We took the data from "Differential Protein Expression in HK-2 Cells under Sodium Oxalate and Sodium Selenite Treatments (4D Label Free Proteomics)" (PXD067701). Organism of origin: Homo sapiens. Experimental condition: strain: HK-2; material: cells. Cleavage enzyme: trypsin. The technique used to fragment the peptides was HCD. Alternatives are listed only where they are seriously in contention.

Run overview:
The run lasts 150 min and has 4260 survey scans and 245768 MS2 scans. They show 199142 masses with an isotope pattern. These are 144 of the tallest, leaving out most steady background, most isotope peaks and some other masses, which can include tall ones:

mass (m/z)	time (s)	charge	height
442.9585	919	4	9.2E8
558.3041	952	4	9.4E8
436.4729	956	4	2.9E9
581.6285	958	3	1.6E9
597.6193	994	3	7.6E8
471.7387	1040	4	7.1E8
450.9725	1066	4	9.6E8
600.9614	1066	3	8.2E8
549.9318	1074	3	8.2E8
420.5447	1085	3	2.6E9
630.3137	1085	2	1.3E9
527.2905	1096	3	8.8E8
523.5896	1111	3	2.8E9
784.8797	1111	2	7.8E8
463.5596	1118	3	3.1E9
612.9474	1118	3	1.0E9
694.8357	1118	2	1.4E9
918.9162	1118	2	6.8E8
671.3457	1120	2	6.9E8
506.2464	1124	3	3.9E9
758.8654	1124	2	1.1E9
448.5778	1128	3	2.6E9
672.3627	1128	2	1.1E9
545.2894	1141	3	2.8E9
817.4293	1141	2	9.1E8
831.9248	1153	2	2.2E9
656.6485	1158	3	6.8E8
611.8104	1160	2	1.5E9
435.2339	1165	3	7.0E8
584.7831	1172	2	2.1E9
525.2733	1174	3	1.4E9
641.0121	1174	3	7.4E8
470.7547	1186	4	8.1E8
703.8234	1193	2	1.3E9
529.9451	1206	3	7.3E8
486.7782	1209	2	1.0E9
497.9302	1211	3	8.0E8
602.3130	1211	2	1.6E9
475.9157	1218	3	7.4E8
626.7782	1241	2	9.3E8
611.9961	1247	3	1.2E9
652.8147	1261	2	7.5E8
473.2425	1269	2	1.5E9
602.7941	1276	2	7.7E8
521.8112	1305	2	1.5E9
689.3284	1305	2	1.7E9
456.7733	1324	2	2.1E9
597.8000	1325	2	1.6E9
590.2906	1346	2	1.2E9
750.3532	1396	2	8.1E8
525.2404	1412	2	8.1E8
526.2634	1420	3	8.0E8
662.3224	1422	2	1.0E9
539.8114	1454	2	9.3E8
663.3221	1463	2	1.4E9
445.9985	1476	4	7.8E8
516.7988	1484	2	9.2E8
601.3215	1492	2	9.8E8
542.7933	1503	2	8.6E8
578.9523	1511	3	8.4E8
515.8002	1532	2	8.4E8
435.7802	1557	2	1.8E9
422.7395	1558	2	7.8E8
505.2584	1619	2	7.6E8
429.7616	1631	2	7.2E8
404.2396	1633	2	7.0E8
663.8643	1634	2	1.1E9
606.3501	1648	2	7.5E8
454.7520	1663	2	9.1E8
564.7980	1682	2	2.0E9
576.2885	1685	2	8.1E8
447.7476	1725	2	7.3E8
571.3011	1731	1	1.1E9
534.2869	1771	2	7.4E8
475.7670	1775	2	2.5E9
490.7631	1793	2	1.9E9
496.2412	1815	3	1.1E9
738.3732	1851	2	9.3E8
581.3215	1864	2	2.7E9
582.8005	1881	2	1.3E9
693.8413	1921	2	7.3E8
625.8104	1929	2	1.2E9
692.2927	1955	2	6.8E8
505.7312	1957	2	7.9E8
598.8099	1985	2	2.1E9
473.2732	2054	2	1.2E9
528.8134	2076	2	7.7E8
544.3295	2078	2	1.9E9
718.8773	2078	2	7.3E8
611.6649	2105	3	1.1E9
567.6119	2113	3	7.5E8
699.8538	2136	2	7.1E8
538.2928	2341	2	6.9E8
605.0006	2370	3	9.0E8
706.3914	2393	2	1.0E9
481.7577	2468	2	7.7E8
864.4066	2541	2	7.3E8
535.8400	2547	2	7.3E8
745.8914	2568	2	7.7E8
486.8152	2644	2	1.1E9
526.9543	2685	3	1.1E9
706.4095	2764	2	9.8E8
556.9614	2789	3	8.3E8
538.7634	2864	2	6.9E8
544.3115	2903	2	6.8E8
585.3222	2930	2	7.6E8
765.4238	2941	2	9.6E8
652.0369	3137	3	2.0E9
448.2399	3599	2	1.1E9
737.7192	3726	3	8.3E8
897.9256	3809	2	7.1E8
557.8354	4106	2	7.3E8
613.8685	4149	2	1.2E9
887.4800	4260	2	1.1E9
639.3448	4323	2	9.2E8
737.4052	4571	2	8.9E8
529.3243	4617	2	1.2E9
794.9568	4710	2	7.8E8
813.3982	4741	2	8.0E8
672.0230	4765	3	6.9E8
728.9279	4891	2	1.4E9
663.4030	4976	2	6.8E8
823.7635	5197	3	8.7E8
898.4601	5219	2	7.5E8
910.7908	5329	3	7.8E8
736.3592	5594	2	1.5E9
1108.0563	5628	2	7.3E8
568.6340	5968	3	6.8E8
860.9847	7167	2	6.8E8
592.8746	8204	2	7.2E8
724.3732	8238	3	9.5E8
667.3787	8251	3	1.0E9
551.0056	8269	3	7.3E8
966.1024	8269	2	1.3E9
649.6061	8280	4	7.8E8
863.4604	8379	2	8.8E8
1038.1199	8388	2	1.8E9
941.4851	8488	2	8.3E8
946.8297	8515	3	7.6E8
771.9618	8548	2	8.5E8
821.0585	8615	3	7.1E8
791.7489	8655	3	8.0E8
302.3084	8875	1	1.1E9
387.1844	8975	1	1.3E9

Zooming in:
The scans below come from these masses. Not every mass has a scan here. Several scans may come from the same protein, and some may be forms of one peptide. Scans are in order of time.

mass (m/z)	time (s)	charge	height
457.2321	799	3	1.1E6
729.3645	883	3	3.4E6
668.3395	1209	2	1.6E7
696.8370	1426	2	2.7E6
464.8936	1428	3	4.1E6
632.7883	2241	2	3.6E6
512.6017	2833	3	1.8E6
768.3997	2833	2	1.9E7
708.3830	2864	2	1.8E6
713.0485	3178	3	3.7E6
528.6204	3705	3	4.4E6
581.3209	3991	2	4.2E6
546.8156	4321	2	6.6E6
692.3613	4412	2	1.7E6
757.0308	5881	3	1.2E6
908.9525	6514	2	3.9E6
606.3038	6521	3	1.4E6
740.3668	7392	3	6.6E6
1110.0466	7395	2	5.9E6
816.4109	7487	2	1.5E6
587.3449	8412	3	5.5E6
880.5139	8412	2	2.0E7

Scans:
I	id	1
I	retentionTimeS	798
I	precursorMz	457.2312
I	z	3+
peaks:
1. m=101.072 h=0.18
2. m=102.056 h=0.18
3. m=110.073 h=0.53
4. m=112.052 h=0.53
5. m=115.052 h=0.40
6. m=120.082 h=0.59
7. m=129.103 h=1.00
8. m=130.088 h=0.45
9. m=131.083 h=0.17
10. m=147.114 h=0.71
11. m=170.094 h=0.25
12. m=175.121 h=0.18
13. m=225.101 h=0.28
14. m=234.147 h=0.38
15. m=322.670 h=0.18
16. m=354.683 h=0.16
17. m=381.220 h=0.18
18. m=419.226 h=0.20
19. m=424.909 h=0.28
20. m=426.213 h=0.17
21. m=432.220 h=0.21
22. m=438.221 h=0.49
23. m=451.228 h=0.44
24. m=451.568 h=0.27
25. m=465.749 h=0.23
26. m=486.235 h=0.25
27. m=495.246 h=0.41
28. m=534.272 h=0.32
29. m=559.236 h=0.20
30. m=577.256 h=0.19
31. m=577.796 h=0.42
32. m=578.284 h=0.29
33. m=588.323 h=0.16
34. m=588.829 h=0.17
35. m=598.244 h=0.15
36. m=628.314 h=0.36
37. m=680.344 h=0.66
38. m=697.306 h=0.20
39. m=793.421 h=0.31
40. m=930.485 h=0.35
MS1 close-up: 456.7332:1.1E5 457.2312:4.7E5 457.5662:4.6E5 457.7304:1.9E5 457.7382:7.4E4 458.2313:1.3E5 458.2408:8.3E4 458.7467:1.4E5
Shortlist:
- GGTSHHLGQNFSK (prob. 0.99)
From: Bifunctional glutamate/proline--tRNA ligase (EPRS1, P07814)
Annotation: 147.11 is y1 +K, 234.15 is y2 +S, 381.22 is y3 +F, 680.34 is y6 +GQN, 793.42 is y7 +L, 930.49 is y8 +H, 465.75 is y8 2+, 534.27 is y9 2+ +H, 577.80 is y10 2+ +S, 628.31 is y11 2+ +T, 115.05 is b2 +GG, 577.26 is b6, 438.22 is b9 2+ +LGQ, 495.25 is b10 2+ +N, 129.10 is y1-H2O, 130.09 is y1-NH3, 559.24 is b6-H2O, 486.24 is b10-H2O 2+, 451.23 is parent-H2O 3+, 225.10 is int. SH, 101.07 is Q immonium, 110.07 is H immonium, 120.08 is F immonium

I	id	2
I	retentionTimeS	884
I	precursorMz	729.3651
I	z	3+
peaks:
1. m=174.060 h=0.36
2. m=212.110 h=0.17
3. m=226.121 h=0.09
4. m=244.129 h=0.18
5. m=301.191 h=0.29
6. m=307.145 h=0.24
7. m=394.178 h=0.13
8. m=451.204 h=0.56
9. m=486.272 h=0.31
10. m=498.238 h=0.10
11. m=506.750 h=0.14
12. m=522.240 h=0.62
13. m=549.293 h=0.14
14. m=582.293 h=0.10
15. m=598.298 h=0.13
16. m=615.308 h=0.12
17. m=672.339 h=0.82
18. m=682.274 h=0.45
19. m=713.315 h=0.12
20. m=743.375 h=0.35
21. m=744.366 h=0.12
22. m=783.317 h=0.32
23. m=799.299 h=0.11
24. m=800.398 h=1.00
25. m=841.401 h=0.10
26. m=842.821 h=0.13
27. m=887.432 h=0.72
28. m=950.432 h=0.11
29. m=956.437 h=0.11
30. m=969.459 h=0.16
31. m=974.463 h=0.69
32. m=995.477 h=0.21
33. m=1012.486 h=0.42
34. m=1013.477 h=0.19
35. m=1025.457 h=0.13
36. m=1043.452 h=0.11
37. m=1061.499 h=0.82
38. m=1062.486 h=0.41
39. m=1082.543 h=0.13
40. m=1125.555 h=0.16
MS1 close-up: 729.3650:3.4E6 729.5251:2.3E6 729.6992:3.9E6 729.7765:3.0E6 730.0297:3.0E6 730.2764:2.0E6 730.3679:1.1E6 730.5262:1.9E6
Shortlist:
- KDPSK(+43.01)NQGGGLSSSGAGEGQGPK (prob. 0.85)
From: Bifunctional glutamate/proline--tRNA ligase (EPRS1, P07814)
Annotation: 301.19 is y3 +GPK, 486.27 is y5 +GQ, 615.31 is y6 +E, 672.34 is y7 +G, 743.38 is y8 +A, 800.40 is y9 +G, 887.43 is y10 +S, 974.46 is y11 +S, 1061.50 is y12 +S, 244.13 is b2 +KD, 1012.49 is b10, 506.75 is b10 2+, 522.24 is y12-H2O 2+, 226.12 is b2-H2O, 582.29 is b5-NH3, 995.48 is b10-NH3, 498.24 is b10-NH3 2+, 598.30 is b12-NH3 2+

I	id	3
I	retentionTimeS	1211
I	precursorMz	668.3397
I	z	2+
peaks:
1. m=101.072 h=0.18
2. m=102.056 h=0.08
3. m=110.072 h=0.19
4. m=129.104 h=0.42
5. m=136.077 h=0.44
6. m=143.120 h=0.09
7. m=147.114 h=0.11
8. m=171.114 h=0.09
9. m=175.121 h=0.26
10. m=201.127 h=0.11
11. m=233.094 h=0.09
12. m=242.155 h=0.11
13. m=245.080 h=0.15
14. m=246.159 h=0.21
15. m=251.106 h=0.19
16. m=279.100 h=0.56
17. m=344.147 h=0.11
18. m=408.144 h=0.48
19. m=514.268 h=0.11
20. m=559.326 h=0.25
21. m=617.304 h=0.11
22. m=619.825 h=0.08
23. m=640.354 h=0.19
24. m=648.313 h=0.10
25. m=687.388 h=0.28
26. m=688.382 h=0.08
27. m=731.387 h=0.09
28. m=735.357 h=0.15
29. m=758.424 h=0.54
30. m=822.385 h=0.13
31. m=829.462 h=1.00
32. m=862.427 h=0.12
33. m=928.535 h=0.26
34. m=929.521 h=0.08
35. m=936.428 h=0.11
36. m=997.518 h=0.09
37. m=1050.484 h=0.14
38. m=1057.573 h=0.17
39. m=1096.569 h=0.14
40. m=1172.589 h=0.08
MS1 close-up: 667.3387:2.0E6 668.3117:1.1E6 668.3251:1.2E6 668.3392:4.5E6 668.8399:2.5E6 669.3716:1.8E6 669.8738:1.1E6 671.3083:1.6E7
Shortlist:
- YDEVAAQGEVVR (prob. 0.99)
From: Bifunctional glutamate/proline--tRNA ligase (EPRS1, P07814)
Annotation: 175.12 is y1 +R, 559.33 is y5, 687.39 is y6 +Q, 758.42 is y7 +A, 829.46 is y8 +A, 928.54 is y9 +V, 1057.57 is y10 +E, 279.10 is b2 +YD, 408.14 is b3 +E, 251.11 is a2, 143.12 is int. VA-CO, 171.11 is int. VA, 242.16 is int. VAA, 245.08 is int. DE, 344.15 is int. DEV, 101.07 is Q immonium, 102.06 is E immonium, 136.08 is Y immonium

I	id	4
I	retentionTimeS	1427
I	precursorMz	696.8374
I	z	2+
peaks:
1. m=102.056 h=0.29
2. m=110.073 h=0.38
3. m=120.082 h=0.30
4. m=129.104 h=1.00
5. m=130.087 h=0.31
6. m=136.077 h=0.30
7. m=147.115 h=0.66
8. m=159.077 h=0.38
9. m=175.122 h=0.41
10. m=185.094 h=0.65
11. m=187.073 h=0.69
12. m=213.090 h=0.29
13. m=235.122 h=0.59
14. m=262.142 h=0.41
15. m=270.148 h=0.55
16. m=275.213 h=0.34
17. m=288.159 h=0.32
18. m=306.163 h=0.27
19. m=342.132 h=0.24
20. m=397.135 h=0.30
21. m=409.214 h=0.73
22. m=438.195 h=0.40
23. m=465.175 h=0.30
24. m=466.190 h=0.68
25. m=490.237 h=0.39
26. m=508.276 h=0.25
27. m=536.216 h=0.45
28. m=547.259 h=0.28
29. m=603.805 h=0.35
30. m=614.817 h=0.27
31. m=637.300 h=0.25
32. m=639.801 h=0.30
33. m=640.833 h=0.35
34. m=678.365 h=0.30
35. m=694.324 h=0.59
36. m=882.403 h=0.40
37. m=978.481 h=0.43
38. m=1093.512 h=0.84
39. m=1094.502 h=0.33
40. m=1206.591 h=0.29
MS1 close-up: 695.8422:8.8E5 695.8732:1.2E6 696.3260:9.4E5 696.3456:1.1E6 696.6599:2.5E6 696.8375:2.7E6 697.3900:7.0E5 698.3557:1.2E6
Shortlist:
- GEIDC(+57.02)EDWIKK (prob. 0.99)
From: Bifunctional glutamate/proline--tRNA ligase (EPRS1, P07814)
Annotation: 147.12 is y1 +K, 275.21 is y2 +K, 978.48 is y7, 1093.51 is y8 +D, 547.26 is y8 2+, 1206.59 is y9 +I, 603.81 is y9 2+, 187.07 is b2 +GE, 129.10 is y1-H2O, 130.09 is y1-NH3, 159.08 is a2, 102.06 is E immonium

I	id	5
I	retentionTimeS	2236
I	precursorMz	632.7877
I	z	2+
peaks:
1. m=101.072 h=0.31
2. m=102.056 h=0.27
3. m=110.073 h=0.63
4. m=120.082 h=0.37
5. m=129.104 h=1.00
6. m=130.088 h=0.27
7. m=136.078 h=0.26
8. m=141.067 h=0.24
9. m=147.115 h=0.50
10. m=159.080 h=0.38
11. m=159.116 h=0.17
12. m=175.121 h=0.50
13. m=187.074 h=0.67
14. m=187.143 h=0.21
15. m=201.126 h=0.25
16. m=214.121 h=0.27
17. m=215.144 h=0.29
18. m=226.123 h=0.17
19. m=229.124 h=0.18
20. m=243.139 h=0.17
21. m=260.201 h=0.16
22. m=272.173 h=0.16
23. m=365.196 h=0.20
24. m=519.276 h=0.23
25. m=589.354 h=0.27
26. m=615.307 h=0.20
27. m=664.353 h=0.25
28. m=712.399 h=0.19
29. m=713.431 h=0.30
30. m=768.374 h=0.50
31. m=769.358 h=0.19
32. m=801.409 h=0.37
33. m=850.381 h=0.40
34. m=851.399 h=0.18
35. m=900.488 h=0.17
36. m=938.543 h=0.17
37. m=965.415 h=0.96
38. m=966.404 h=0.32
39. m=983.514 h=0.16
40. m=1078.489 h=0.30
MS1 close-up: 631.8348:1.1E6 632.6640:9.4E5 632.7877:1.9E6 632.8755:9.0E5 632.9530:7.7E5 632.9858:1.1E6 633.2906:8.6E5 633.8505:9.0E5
Compared with scan 4, this peptide measures about 128.10 Da lighter. Shared peaks include that scan's b2 and y1. Moved by the same mass: scan 4's y7 to 850.38 (y6 here), y8 to 965.42 (y7 here), y9 to 1078.49 (y8 here).
Shortlist:
- GEIDC(+57.02)EDWIK (prob. 0.99)
From: Bifunctional glutamate/proline--tRNA ligase (EPRS1, P07814)
Annotation: 147.12 is y1 +K, 260.20 is y2 +I, 850.38 is y6, 965.42 is y7 +D, 1078.49 is y8 +I, 187.07 is b2 +GE, 129.10 is y1-H2O, 130.09 is y1-NH3, 159.08 is a2, 102.06 is E immonium

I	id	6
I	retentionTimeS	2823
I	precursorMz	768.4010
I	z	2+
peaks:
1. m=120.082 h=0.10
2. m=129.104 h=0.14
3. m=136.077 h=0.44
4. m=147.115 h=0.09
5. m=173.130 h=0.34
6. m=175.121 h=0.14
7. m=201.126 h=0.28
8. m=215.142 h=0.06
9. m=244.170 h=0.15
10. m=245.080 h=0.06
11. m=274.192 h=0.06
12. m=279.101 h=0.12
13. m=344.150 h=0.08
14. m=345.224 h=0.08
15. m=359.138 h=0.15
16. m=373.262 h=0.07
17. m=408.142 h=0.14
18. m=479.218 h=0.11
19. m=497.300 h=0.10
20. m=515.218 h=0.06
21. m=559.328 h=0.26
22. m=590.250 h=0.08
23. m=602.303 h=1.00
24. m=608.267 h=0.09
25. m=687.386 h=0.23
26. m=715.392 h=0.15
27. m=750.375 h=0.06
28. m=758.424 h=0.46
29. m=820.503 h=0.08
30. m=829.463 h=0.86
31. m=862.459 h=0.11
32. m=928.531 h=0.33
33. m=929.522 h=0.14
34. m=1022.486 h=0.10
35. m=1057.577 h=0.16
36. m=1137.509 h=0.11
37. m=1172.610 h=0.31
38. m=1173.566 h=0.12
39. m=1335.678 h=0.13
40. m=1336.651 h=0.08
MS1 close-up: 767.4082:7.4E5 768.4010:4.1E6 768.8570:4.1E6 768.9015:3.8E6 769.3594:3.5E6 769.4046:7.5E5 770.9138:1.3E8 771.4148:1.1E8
Relative to scan 3, this peptide measures about 200.12 Da heavier. Recurring here: scan 3's y1, y5, y6, y7, y8, y9 and y10. Moved by the same mass: scan 3's b2 to 479.22 (b4 here), b3 to 608.27 (b5 here).
Shortlist:
- SLYDEVAAQGEVVR (prob. 0.99)
From: Bifunctional glutamate/proline--tRNA ligase (EPRS1, P07814)
Annotation: 175.12 is y1 +R, 274.19 is y2 +V, 373.26 is y3 +V, 559.33 is y5 +GE, 687.39 is y6 +Q, 758.42 is y7 +A, 829.46 is y8 +A, 928.53 is y9 +V, 1057.58 is y10 +E, 1172.61 is y11 +D, 1335.68 is y12 +Y, 201.13 is b2 +SL, 479.22 is b4 +YD, 608.27 is b5 +E, 590.25 is b5-H2O, 173.13 is a2, 245.08 is int. DE, 279.10 is int. YD, 344.15 is int. DEV, 408.14 is int. YDE, 136.08 is Y immonium
Looks chimeric with: GDLNDC(+57.02)FIPC(+57.02)TPK/2 at m/z 768.86, with 147.12 is y1, 244.17 is y2, 515.22 is b5, 602.30 is y5, 715.39 is y6, 862.46 is y7, 1022.49 is y8

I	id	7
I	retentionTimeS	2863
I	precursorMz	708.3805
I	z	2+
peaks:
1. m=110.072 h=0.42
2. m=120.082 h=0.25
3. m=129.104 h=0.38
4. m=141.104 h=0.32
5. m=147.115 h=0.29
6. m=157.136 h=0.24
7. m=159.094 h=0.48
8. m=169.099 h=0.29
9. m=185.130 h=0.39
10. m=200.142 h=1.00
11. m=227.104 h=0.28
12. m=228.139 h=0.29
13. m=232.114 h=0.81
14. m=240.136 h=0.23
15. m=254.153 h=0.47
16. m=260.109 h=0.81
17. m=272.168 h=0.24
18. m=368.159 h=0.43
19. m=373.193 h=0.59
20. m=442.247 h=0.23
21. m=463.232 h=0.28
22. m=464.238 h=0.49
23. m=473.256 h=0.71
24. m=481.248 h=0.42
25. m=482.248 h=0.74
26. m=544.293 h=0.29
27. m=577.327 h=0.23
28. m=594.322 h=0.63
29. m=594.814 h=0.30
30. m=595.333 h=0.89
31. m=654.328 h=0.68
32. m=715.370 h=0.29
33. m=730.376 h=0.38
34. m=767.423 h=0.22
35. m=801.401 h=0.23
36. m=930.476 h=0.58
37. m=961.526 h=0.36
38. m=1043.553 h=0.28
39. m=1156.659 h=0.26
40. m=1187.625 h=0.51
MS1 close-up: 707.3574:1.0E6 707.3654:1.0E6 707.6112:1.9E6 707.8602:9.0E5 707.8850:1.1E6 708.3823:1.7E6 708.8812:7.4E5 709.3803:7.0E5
Shortlist:
- C(+57.02)VLIYIPDGHTK (prob. 0.99)
From: Bifunctional glutamate/proline--tRNA ligase (EPRS1, P07814)
Annotation: 147.12 is y1 +K, 442.25 is y4 +GHT, 654.33 is y6 +PD, 767.42 is y7 +I, 930.48 is y8 +Y, 1043.55 is y9 +I, 1156.66 is y10 +L, 260.11 is b2 +C(+57.02)V, 373.19 is b3 +L, 129.10 is y1-H2O, 232.11 is a2, 110.07 is H immonium

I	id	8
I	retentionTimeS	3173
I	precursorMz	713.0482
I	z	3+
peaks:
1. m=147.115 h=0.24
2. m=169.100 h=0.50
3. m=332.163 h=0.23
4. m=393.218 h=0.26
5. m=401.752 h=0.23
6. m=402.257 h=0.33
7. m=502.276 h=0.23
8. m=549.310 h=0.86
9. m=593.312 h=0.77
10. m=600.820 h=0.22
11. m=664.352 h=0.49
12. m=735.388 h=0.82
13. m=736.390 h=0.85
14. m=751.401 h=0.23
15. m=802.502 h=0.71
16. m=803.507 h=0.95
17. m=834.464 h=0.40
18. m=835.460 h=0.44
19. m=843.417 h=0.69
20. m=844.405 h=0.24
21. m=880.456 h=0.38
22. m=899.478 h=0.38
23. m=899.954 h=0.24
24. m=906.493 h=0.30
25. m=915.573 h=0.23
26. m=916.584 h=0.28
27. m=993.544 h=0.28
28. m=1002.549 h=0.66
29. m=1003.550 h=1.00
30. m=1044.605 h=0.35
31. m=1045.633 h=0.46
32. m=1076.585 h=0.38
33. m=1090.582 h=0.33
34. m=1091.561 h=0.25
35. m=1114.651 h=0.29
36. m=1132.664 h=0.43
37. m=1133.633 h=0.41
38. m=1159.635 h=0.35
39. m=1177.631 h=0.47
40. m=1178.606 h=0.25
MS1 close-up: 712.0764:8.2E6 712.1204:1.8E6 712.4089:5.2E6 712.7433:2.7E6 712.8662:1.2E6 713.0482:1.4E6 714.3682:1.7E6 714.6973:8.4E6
Shortlist:
- EPIAIRPTSETVMYPAYAK (prob. 0.60)
From: Bifunctional glutamate/proline--tRNA ligase (EPRS1, P07814), if the peptide is right
Annotation: 147.12 is y1 +K, 549.31 is y5, 843.42 is y7 +MY, 899.48 is y16 2+, 393.22 is b4-H2O, 1076.59 is b10-H2O, 1177.63 is b11-H2O, 1178.61 is b11-NH3, 332.16 is int. TVM

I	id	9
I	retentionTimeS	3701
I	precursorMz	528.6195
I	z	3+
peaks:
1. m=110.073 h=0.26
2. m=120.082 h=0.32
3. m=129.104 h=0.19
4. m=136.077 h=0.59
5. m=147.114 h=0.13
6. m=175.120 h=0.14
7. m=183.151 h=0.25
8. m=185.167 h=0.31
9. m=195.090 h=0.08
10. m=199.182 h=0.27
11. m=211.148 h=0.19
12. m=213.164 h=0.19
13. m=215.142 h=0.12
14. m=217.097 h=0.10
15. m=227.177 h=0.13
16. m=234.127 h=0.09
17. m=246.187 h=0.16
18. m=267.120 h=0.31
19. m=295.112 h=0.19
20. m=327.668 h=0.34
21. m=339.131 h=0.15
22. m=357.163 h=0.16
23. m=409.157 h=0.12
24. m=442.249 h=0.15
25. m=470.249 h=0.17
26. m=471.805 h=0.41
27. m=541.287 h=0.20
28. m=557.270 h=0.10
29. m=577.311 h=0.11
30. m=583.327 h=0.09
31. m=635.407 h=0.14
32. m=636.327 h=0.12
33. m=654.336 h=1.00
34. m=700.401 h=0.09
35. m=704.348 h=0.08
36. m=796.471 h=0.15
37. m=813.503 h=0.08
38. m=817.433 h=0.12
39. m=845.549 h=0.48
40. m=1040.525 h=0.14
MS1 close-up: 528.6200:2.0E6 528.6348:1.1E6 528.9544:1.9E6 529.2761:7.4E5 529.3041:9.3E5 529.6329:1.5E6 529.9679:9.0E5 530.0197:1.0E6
Relative to scan 7, this peptide measures about 168.09 Da heavier. Recurring here: scan 7's y1, y4 and y6. Shifted by that mass: that scan's b3 to 541.29 (b5 here).
Shortlist:
- APC(+57.02)VLIYIPDGHTK (prob. 0.90)
From: Bifunctional glutamate/proline--tRNA ligase (EPRS1, P07814)
Annotation: 147.11 is y1 +K, 442.25 is y4 +GHT, 557.27 is y5 +D, 654.34 is y6 +P, 327.67 is y6 2+, 541.29 is b5, 817.43 is b7 +IY, 129.10 is y1-H2O, 636.33 is y6-H2O, 357.16 is int. PC(+57.02)V, 470.25 is int. PC(+57.02)VL, 110.07 is H immonium, 136.08 is Y immonium

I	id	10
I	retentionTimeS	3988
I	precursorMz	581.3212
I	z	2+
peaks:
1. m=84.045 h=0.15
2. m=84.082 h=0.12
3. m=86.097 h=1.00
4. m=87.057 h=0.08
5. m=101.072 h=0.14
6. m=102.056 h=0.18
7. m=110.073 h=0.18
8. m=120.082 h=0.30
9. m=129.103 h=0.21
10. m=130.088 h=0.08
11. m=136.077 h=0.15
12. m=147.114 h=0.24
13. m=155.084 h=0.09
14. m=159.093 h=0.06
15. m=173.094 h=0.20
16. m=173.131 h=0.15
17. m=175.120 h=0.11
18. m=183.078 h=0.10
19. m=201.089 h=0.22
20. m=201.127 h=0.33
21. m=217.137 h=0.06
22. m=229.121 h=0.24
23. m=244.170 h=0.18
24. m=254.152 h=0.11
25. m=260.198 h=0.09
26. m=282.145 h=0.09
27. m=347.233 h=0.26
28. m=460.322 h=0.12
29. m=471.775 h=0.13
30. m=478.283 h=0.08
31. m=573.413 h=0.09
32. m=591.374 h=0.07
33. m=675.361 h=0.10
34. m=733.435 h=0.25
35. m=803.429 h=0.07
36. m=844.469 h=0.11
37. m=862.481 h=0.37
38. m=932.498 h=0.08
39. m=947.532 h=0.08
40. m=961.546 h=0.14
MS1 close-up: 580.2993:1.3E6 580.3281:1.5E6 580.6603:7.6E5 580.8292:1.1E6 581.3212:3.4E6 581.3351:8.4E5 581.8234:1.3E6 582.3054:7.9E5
Shortlist:
- EAVEC(+57.02)LLSLK (prob. 0.99)
From: Bifunctional glutamate/proline--tRNA ligase (EPRS1, P07814)
Annotation: 147.11 is y1 +K, 260.20 is y2 +L, 347.23 is y3 +S, 460.32 is y4 +L, 733.44 is y6 +C(+57.02)L, 862.48 is y7 +E, 961.55 is y8 +V, 201.09 is b2 +EA, 129.10 is y1-H2O, 130.09 is y1-NH3, 844.47 is y7-H2O, 183.08 is b2-H2O, 282.15 is b3-H2O, 102.06 is a1, 173.09 is a2, 173.13 is int. LS-CO, 201.13 is int. LS, 229.12 is int. VE, 84.05 is E-H2O immonium, 84.08 is K-NH3 immonium, 86.10 is L/I immonium

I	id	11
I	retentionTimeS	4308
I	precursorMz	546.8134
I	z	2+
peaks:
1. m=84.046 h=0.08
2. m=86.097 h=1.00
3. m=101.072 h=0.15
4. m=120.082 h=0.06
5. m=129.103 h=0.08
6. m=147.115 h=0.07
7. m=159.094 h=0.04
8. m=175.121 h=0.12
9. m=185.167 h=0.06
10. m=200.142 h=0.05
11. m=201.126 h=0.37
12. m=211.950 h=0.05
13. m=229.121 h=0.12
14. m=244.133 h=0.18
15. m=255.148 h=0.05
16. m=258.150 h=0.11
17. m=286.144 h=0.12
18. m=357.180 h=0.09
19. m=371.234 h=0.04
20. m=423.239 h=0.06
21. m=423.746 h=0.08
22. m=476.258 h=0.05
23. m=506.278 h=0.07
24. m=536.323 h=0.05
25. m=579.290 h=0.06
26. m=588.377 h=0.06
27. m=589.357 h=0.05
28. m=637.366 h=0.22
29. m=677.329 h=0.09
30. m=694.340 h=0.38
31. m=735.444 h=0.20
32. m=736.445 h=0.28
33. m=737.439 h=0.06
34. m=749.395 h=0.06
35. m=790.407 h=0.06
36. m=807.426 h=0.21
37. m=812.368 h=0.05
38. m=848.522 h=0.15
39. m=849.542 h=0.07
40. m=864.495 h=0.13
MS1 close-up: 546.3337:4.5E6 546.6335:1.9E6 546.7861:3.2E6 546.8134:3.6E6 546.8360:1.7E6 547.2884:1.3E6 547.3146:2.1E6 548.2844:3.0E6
Shortlist:
- DIQVTLFTR (prob. 0.99)
From: Bifunctional glutamate/proline--tRNA ligase (EPRS1, P07814)
Annotation: 175.12 is y1 +R, 423.24 is y3 +FT, 536.32 is y4 +L, 637.37 is y5 +T, 736.45 is y6 +V, 864.50 is y7 +Q, 229.12 is b2 +DI, 357.18 is b3 +Q, 423.75 is y7-H2O 2+, 201.13 is a2, 84.05 is Q-NH3 immonium, 86.10 is L/I immonium, 101.07 is Q immonium, 120.08 is F immonium

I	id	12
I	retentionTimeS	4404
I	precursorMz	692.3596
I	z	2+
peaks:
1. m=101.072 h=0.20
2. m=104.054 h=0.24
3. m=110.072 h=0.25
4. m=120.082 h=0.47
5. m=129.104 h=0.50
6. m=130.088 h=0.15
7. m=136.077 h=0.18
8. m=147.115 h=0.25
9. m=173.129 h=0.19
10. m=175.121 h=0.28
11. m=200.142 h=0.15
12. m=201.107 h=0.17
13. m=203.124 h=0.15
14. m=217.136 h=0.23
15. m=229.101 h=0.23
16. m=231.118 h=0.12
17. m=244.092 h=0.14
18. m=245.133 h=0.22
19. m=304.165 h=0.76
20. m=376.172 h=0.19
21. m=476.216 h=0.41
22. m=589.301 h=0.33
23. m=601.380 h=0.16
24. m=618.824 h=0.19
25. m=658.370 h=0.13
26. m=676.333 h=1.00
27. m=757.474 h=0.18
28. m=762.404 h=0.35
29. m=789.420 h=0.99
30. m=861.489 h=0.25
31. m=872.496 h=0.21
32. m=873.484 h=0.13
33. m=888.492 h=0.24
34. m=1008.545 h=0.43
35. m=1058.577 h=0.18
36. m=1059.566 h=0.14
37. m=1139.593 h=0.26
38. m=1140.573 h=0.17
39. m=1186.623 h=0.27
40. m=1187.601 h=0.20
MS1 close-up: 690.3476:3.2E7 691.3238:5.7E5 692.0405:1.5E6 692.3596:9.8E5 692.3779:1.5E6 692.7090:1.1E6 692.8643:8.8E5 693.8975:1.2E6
Shortlist:
- FPMFVSQSALEK (prob. 0.80)
From: Bifunctional glutamate/proline--tRNA ligase (EPRS1, P07814), if the peptide is right
Annotation: 147.12 is y1 +K, 762.40 is y7, 861.49 is y8 +V, 1008.55 is y9 +F, 1139.59 is y10 +M, 618.82 is y11 2+ +P, 245.13 is b2 +FP, 376.17 is b3 +M, 129.10 is y1-H2O, 130.09 is y1-NH3, 217.14 is a2, 101.07 is Q immonium, 104.05 is M immonium, 120.08 is F immonium

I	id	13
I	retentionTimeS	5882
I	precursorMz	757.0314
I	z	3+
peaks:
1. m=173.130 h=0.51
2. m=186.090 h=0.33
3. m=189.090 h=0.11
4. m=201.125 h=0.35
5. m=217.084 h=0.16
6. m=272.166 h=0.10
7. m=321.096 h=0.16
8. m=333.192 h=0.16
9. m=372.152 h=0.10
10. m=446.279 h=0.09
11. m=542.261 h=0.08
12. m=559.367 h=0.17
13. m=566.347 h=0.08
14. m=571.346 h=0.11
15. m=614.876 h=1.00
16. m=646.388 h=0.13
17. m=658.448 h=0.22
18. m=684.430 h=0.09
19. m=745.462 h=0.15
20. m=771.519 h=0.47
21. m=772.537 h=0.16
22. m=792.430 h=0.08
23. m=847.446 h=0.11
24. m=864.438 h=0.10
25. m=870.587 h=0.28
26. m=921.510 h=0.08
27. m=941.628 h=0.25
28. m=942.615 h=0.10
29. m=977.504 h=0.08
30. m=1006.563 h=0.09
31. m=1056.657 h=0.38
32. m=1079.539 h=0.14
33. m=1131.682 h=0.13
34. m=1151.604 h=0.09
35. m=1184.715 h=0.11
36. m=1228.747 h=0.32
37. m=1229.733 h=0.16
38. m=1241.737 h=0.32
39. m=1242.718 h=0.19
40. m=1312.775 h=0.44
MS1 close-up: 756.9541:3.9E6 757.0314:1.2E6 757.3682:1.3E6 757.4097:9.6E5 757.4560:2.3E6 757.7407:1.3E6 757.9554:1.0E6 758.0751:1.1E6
Shortlist:
- SEMIEYHDISGC(+57.02)YILRPW (prob. 0.50)
From: Bifunctional glutamate/proline--tRNA ligase (EPRS1, P07814), if the peptide is right
Annotation: 571.35 is y4, 684.43 is y5 +I, 217.08 is b2 +SE, 189.09 is a2

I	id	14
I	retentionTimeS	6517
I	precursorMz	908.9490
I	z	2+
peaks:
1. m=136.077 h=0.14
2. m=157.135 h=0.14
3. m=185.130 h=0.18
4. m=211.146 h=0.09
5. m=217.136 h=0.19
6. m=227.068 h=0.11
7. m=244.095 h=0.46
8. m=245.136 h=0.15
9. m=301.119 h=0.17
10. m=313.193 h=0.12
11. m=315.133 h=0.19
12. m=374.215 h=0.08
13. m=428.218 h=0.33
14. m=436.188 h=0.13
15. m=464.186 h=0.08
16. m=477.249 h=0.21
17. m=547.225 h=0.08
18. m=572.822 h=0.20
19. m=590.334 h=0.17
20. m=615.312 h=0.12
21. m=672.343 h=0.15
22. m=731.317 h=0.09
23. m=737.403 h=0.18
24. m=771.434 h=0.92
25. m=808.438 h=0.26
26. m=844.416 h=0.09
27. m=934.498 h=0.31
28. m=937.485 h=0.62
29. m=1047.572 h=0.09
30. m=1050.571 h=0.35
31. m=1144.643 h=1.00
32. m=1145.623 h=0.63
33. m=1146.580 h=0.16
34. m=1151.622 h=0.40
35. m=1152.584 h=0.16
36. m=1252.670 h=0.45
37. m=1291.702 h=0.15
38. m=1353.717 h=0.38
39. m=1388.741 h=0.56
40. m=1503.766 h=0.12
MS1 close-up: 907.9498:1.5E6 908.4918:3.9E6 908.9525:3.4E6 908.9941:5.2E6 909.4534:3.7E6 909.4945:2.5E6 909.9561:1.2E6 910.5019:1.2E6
Shortlist:
- AGGDYTTTIEAFISASGR (prob. 0.99)
From: Bifunctional glutamate/proline--tRNA ligase (EPRS1, P07814)
Annotation: 477.25 is y5, 590.33 is y6 +I, 737.40 is y7 +F, 808.44 is y8 +A, 937.49 is y9 +E, 1050.57 is y10 +I, 1151.62 is y11 +T, 1252.67 is y12 +T, 1353.72 is y13 +T, 301.12 is b4, 464.19 is b5 +Y, 547.23 is b6-H2O, 436.19 is a5, 136.08 is Y immonium

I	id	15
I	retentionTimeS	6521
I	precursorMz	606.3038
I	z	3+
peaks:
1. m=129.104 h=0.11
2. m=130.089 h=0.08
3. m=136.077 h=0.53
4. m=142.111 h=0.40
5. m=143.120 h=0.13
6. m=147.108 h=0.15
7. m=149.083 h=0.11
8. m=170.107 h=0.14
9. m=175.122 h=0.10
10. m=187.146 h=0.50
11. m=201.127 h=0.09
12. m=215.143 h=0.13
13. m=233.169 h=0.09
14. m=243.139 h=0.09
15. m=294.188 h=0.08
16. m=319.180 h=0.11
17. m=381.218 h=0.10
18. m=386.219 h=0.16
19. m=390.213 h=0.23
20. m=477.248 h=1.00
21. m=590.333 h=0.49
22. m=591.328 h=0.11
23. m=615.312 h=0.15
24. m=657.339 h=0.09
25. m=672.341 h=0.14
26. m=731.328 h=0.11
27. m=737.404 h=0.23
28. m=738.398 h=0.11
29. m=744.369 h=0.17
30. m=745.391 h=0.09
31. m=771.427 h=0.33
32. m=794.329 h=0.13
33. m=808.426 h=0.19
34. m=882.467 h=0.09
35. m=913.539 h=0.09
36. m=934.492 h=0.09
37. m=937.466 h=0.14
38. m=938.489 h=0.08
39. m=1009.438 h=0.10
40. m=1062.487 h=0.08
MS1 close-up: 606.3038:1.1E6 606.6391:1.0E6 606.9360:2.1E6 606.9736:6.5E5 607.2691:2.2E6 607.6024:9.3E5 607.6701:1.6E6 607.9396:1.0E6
The same neutral mass as scan 14, at another charge and at about the same time. Shared peaks include that scan's y5, y6, y7, y8 and y9.
Shortlist:
- AGGDYTTTIEAFISASGR (prob. 0.90)
From: Bifunctional glutamate/proline--tRNA ligase (EPRS1, P07814)
Annotation: 175.12 is y1 +R, 319.18 is y3 +SG, 390.21 is y4 +A, 477.25 is y5 +S, 590.33 is y6 +I, 737.40 is y7 +F, 808.43 is y8 +A, 937.47 is y9 +E, 1009.44 is b10, 1062.49 is b11-H2O, 187.15 is int. TI-CO, 201.13 is int. IS, 215.14 is int. TI, 136.08 is Y immonium

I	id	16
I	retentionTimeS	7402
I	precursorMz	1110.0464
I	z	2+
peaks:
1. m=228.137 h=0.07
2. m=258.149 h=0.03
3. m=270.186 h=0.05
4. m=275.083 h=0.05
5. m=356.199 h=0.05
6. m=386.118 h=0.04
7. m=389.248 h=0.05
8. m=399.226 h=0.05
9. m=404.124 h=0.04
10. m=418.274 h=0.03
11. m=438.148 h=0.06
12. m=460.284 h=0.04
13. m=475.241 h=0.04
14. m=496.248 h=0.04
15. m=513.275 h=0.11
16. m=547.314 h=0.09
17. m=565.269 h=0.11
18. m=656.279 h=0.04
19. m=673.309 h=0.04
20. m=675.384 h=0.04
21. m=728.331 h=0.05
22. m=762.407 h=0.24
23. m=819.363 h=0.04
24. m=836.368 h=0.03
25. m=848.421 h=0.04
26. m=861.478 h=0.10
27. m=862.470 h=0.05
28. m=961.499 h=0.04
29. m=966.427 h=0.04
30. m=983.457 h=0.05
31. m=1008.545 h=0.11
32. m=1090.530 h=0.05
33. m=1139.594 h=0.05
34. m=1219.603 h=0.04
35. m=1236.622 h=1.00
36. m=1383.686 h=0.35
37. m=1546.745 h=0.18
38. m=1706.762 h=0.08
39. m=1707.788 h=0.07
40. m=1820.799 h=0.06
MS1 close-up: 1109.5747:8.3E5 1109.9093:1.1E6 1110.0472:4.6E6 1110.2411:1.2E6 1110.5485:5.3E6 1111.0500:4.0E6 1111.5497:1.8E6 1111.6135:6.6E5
Shortlist:
- LGVENC(+57.02)YFPMFVSQSALEK (prob. 0.99)
From: Bifunctional glutamate/proline--tRNA ligase (EPRS1, P07814)
Annotation: 389.25 is y3 +LEK, 460.28 is y4 +A, 547.31 is y5 +S, 675.38 is y6 +Q, 762.41 is y7 +S, 861.48 is y8 +V, 1008.55 is y9 +F, 1139.59 is y10 +M, 1236.62 is y11 +P, 1383.69 is y12 +F, 1546.75 is y13 +Y, 1706.76 is y14 +C(+57.02), 1820.80 is y15 +N, 270.19 is b3 +LGV, 399.23 is b4 +E, 513.28 is b5 +N, 673.31 is b6 +C(+57.02), 836.37 is b7 +Y, 983.46 is b8 +F, 258.15 is y2-H2O, 1219.60 is y11-NH3, 966.43 is y16-H2O 2+, 496.25 is b5-NH3, 656.28 is b6-NH3, 275.08 is int. NC(+57.02), 386.12 is int. ENC(+57.02)-H2O, 404.12 is int. ENC(+57.02), 438.15 is int. NC(+57.02)Y, 475.24 is int. PMFV

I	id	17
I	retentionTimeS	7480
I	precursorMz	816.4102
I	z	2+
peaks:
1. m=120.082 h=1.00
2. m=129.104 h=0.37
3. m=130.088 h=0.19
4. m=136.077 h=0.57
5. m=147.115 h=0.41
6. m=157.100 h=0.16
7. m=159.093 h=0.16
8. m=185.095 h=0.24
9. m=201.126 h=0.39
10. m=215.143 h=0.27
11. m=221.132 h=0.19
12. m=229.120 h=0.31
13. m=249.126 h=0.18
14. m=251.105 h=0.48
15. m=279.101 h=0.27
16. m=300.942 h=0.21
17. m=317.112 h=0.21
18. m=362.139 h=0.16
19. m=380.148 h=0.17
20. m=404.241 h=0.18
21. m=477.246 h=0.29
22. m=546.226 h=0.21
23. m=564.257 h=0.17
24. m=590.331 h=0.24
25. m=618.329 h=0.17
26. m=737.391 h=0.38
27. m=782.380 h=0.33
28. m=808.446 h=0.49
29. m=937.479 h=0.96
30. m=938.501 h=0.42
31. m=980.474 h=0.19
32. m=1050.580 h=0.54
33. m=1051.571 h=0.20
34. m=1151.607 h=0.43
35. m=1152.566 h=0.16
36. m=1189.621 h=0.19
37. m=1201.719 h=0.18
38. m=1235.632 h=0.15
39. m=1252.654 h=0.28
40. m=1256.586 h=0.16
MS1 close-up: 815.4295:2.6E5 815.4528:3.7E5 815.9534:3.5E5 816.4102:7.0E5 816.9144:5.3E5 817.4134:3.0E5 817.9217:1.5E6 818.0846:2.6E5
Compared with scan 14, the neutral mass is about 185.08 Da lighter. Shared peaks include that scan's y5, y6, y7, y8, y9, y10, y11 and y12. Shifted by that mass: that scan's b5 to 279.10 (b2 here).
Shortlist:
- DYTTTIEAFISASGR (prob. 0.99)
From: Bifunctional glutamate/proline--tRNA ligase (EPRS1, P07814)
Annotation: 477.25 is y5, 590.33 is y6 +I, 737.39 is y7 +F, 808.45 is y8 +A, 937.48 is y9 +E, 1050.58 is y10 +I, 1151.61 is y11 +T, 1252.65 is y12 +T, 279.10 is b2 +DY, 380.15 is b3 +T, 1235.63 is y12-NH3, 618.33 is y12-NH3 2+, 362.14 is b3-H2O, 251.11 is a2, 201.13 is int. IS, 215.14 is int. TI, 120.08 is F immonium, 136.08 is Y immonium

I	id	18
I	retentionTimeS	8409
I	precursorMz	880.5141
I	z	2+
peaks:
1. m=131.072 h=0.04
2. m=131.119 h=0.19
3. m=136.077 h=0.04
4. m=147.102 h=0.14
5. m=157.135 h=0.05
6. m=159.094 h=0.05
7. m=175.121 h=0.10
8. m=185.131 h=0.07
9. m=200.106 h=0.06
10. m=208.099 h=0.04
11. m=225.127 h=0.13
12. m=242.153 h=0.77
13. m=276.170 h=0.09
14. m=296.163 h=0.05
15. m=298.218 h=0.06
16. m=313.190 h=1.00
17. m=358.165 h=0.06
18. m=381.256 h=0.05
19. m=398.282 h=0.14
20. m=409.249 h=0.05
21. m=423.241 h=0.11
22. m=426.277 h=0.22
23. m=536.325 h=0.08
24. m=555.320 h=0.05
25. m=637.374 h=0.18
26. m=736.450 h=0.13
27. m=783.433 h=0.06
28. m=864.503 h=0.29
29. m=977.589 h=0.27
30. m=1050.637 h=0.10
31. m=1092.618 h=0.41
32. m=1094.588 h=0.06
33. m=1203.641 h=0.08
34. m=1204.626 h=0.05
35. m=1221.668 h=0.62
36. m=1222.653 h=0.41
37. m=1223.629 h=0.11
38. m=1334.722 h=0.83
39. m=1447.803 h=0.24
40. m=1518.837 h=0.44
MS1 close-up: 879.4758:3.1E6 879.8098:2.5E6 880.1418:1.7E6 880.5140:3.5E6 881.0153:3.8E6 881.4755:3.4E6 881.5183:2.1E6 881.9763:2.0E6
Compared with scan 11, the neutral mass is about 667.40 Da heavier. The peaks in common include scan 11's y1, y3, y4, y5, y6 and y7.
Shortlist:
- LQAILEDIQVTLFTR (prob. 0.99)
From: Bifunctional glutamate/proline--tRNA ligase (EPRS1, P07814)
Annotation: 175.12 is y1 +R, 276.17 is y2 +T, 423.24 is y3 +F, 536.33 is y4 +L, 637.37 is y5 +T, 736.45 is y6 +V, 864.50 is y7 +Q, 977.59 is y8 +I, 1092.62 is y9 +D, 1221.67 is y10 +E, 242.15 is b2 +LQ, 313.19 is b3 +A, 426.28 is b4 +I, 783.43 is b7 +LED, 1203.64 is y10-H2O, 1204.63 is y10-NH3, 225.13 is b2-NH3, 296.16 is b3-NH3, 409.25 is b4-NH3, 398.28 is a4, 157.14 is int. AI-CO, 185.13 is int. AI, 200.11 is int. QA, 298.22 is int. AIL, 358.17 is int. LED

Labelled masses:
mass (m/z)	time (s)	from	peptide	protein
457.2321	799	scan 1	GGTSHHLGQNFSK	EPRS1
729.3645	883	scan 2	KDPSK(+43.01)NQGGGLSSSGAGEGQGPK	EPRS1
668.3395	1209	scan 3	YDEVAAQGEVVR	EPRS1
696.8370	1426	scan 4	GEIDC(+57.02)EDWIKK	EPRS1
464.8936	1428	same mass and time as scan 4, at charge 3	GEIDC(+57.02)EDWIKK	EPRS1
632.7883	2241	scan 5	GEIDC(+57.02)EDWIK	EPRS1
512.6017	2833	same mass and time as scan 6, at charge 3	SLYDEVAAQGEVVR	EPRS1
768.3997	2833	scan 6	SLYDEVAAQGEVVR	EPRS1
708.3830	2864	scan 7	C(+57.02)VLIYIPDGHTK	EPRS1
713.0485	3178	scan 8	EPIAIRPTSETVMYPAYAK (uncertain)	EPRS1, if the peptide is right
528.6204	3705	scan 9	APC(+57.02)VLIYIPDGHTK	EPRS1
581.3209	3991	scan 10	EAVEC(+57.02)LLSLK	EPRS1
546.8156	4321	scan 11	DIQVTLFTR	EPRS1
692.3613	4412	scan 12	FPMFVSQSALEK (uncertain)	EPRS1, if the peptide is right
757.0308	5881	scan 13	SEMIEYHDISGC(+57.02)YILRPW (only a guess)	EPRS1, if the peptide is right
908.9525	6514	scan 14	AGGDYTTTIEAFISASGR	EPRS1
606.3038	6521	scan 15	AGGDYTTTIEAFISASGR	EPRS1
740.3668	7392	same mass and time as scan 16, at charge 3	LGVENC(+57.02)YFPMFVSQSALEK	EPRS1
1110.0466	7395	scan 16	LGVENC(+57.02)YFPMFVSQSALEK	EPRS1
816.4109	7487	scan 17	DYTTTIEAFISASGR	EPRS1
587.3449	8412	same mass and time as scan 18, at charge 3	LQAILEDIQVTLFTR	EPRS1
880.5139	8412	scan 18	LQAILEDIQVTLFTR	EPRS1

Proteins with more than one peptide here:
- Scans 1, 2, 3, 4, 5, 6, 7, 9, 10, 11, 14, 15, 16, 17 and 18: 14 peptides of Bifunctional glutamate/proline--tRNA ligase (EPRS1, P07814). These scans cover residues 695-708, 825-838, 852-861, 987-1009, 1071-1089, 1217-1234, 1238-1250, 1401-1415 and 1449-1459 of its 1512 residues. Scans 8, 12 and 13 may belong here too.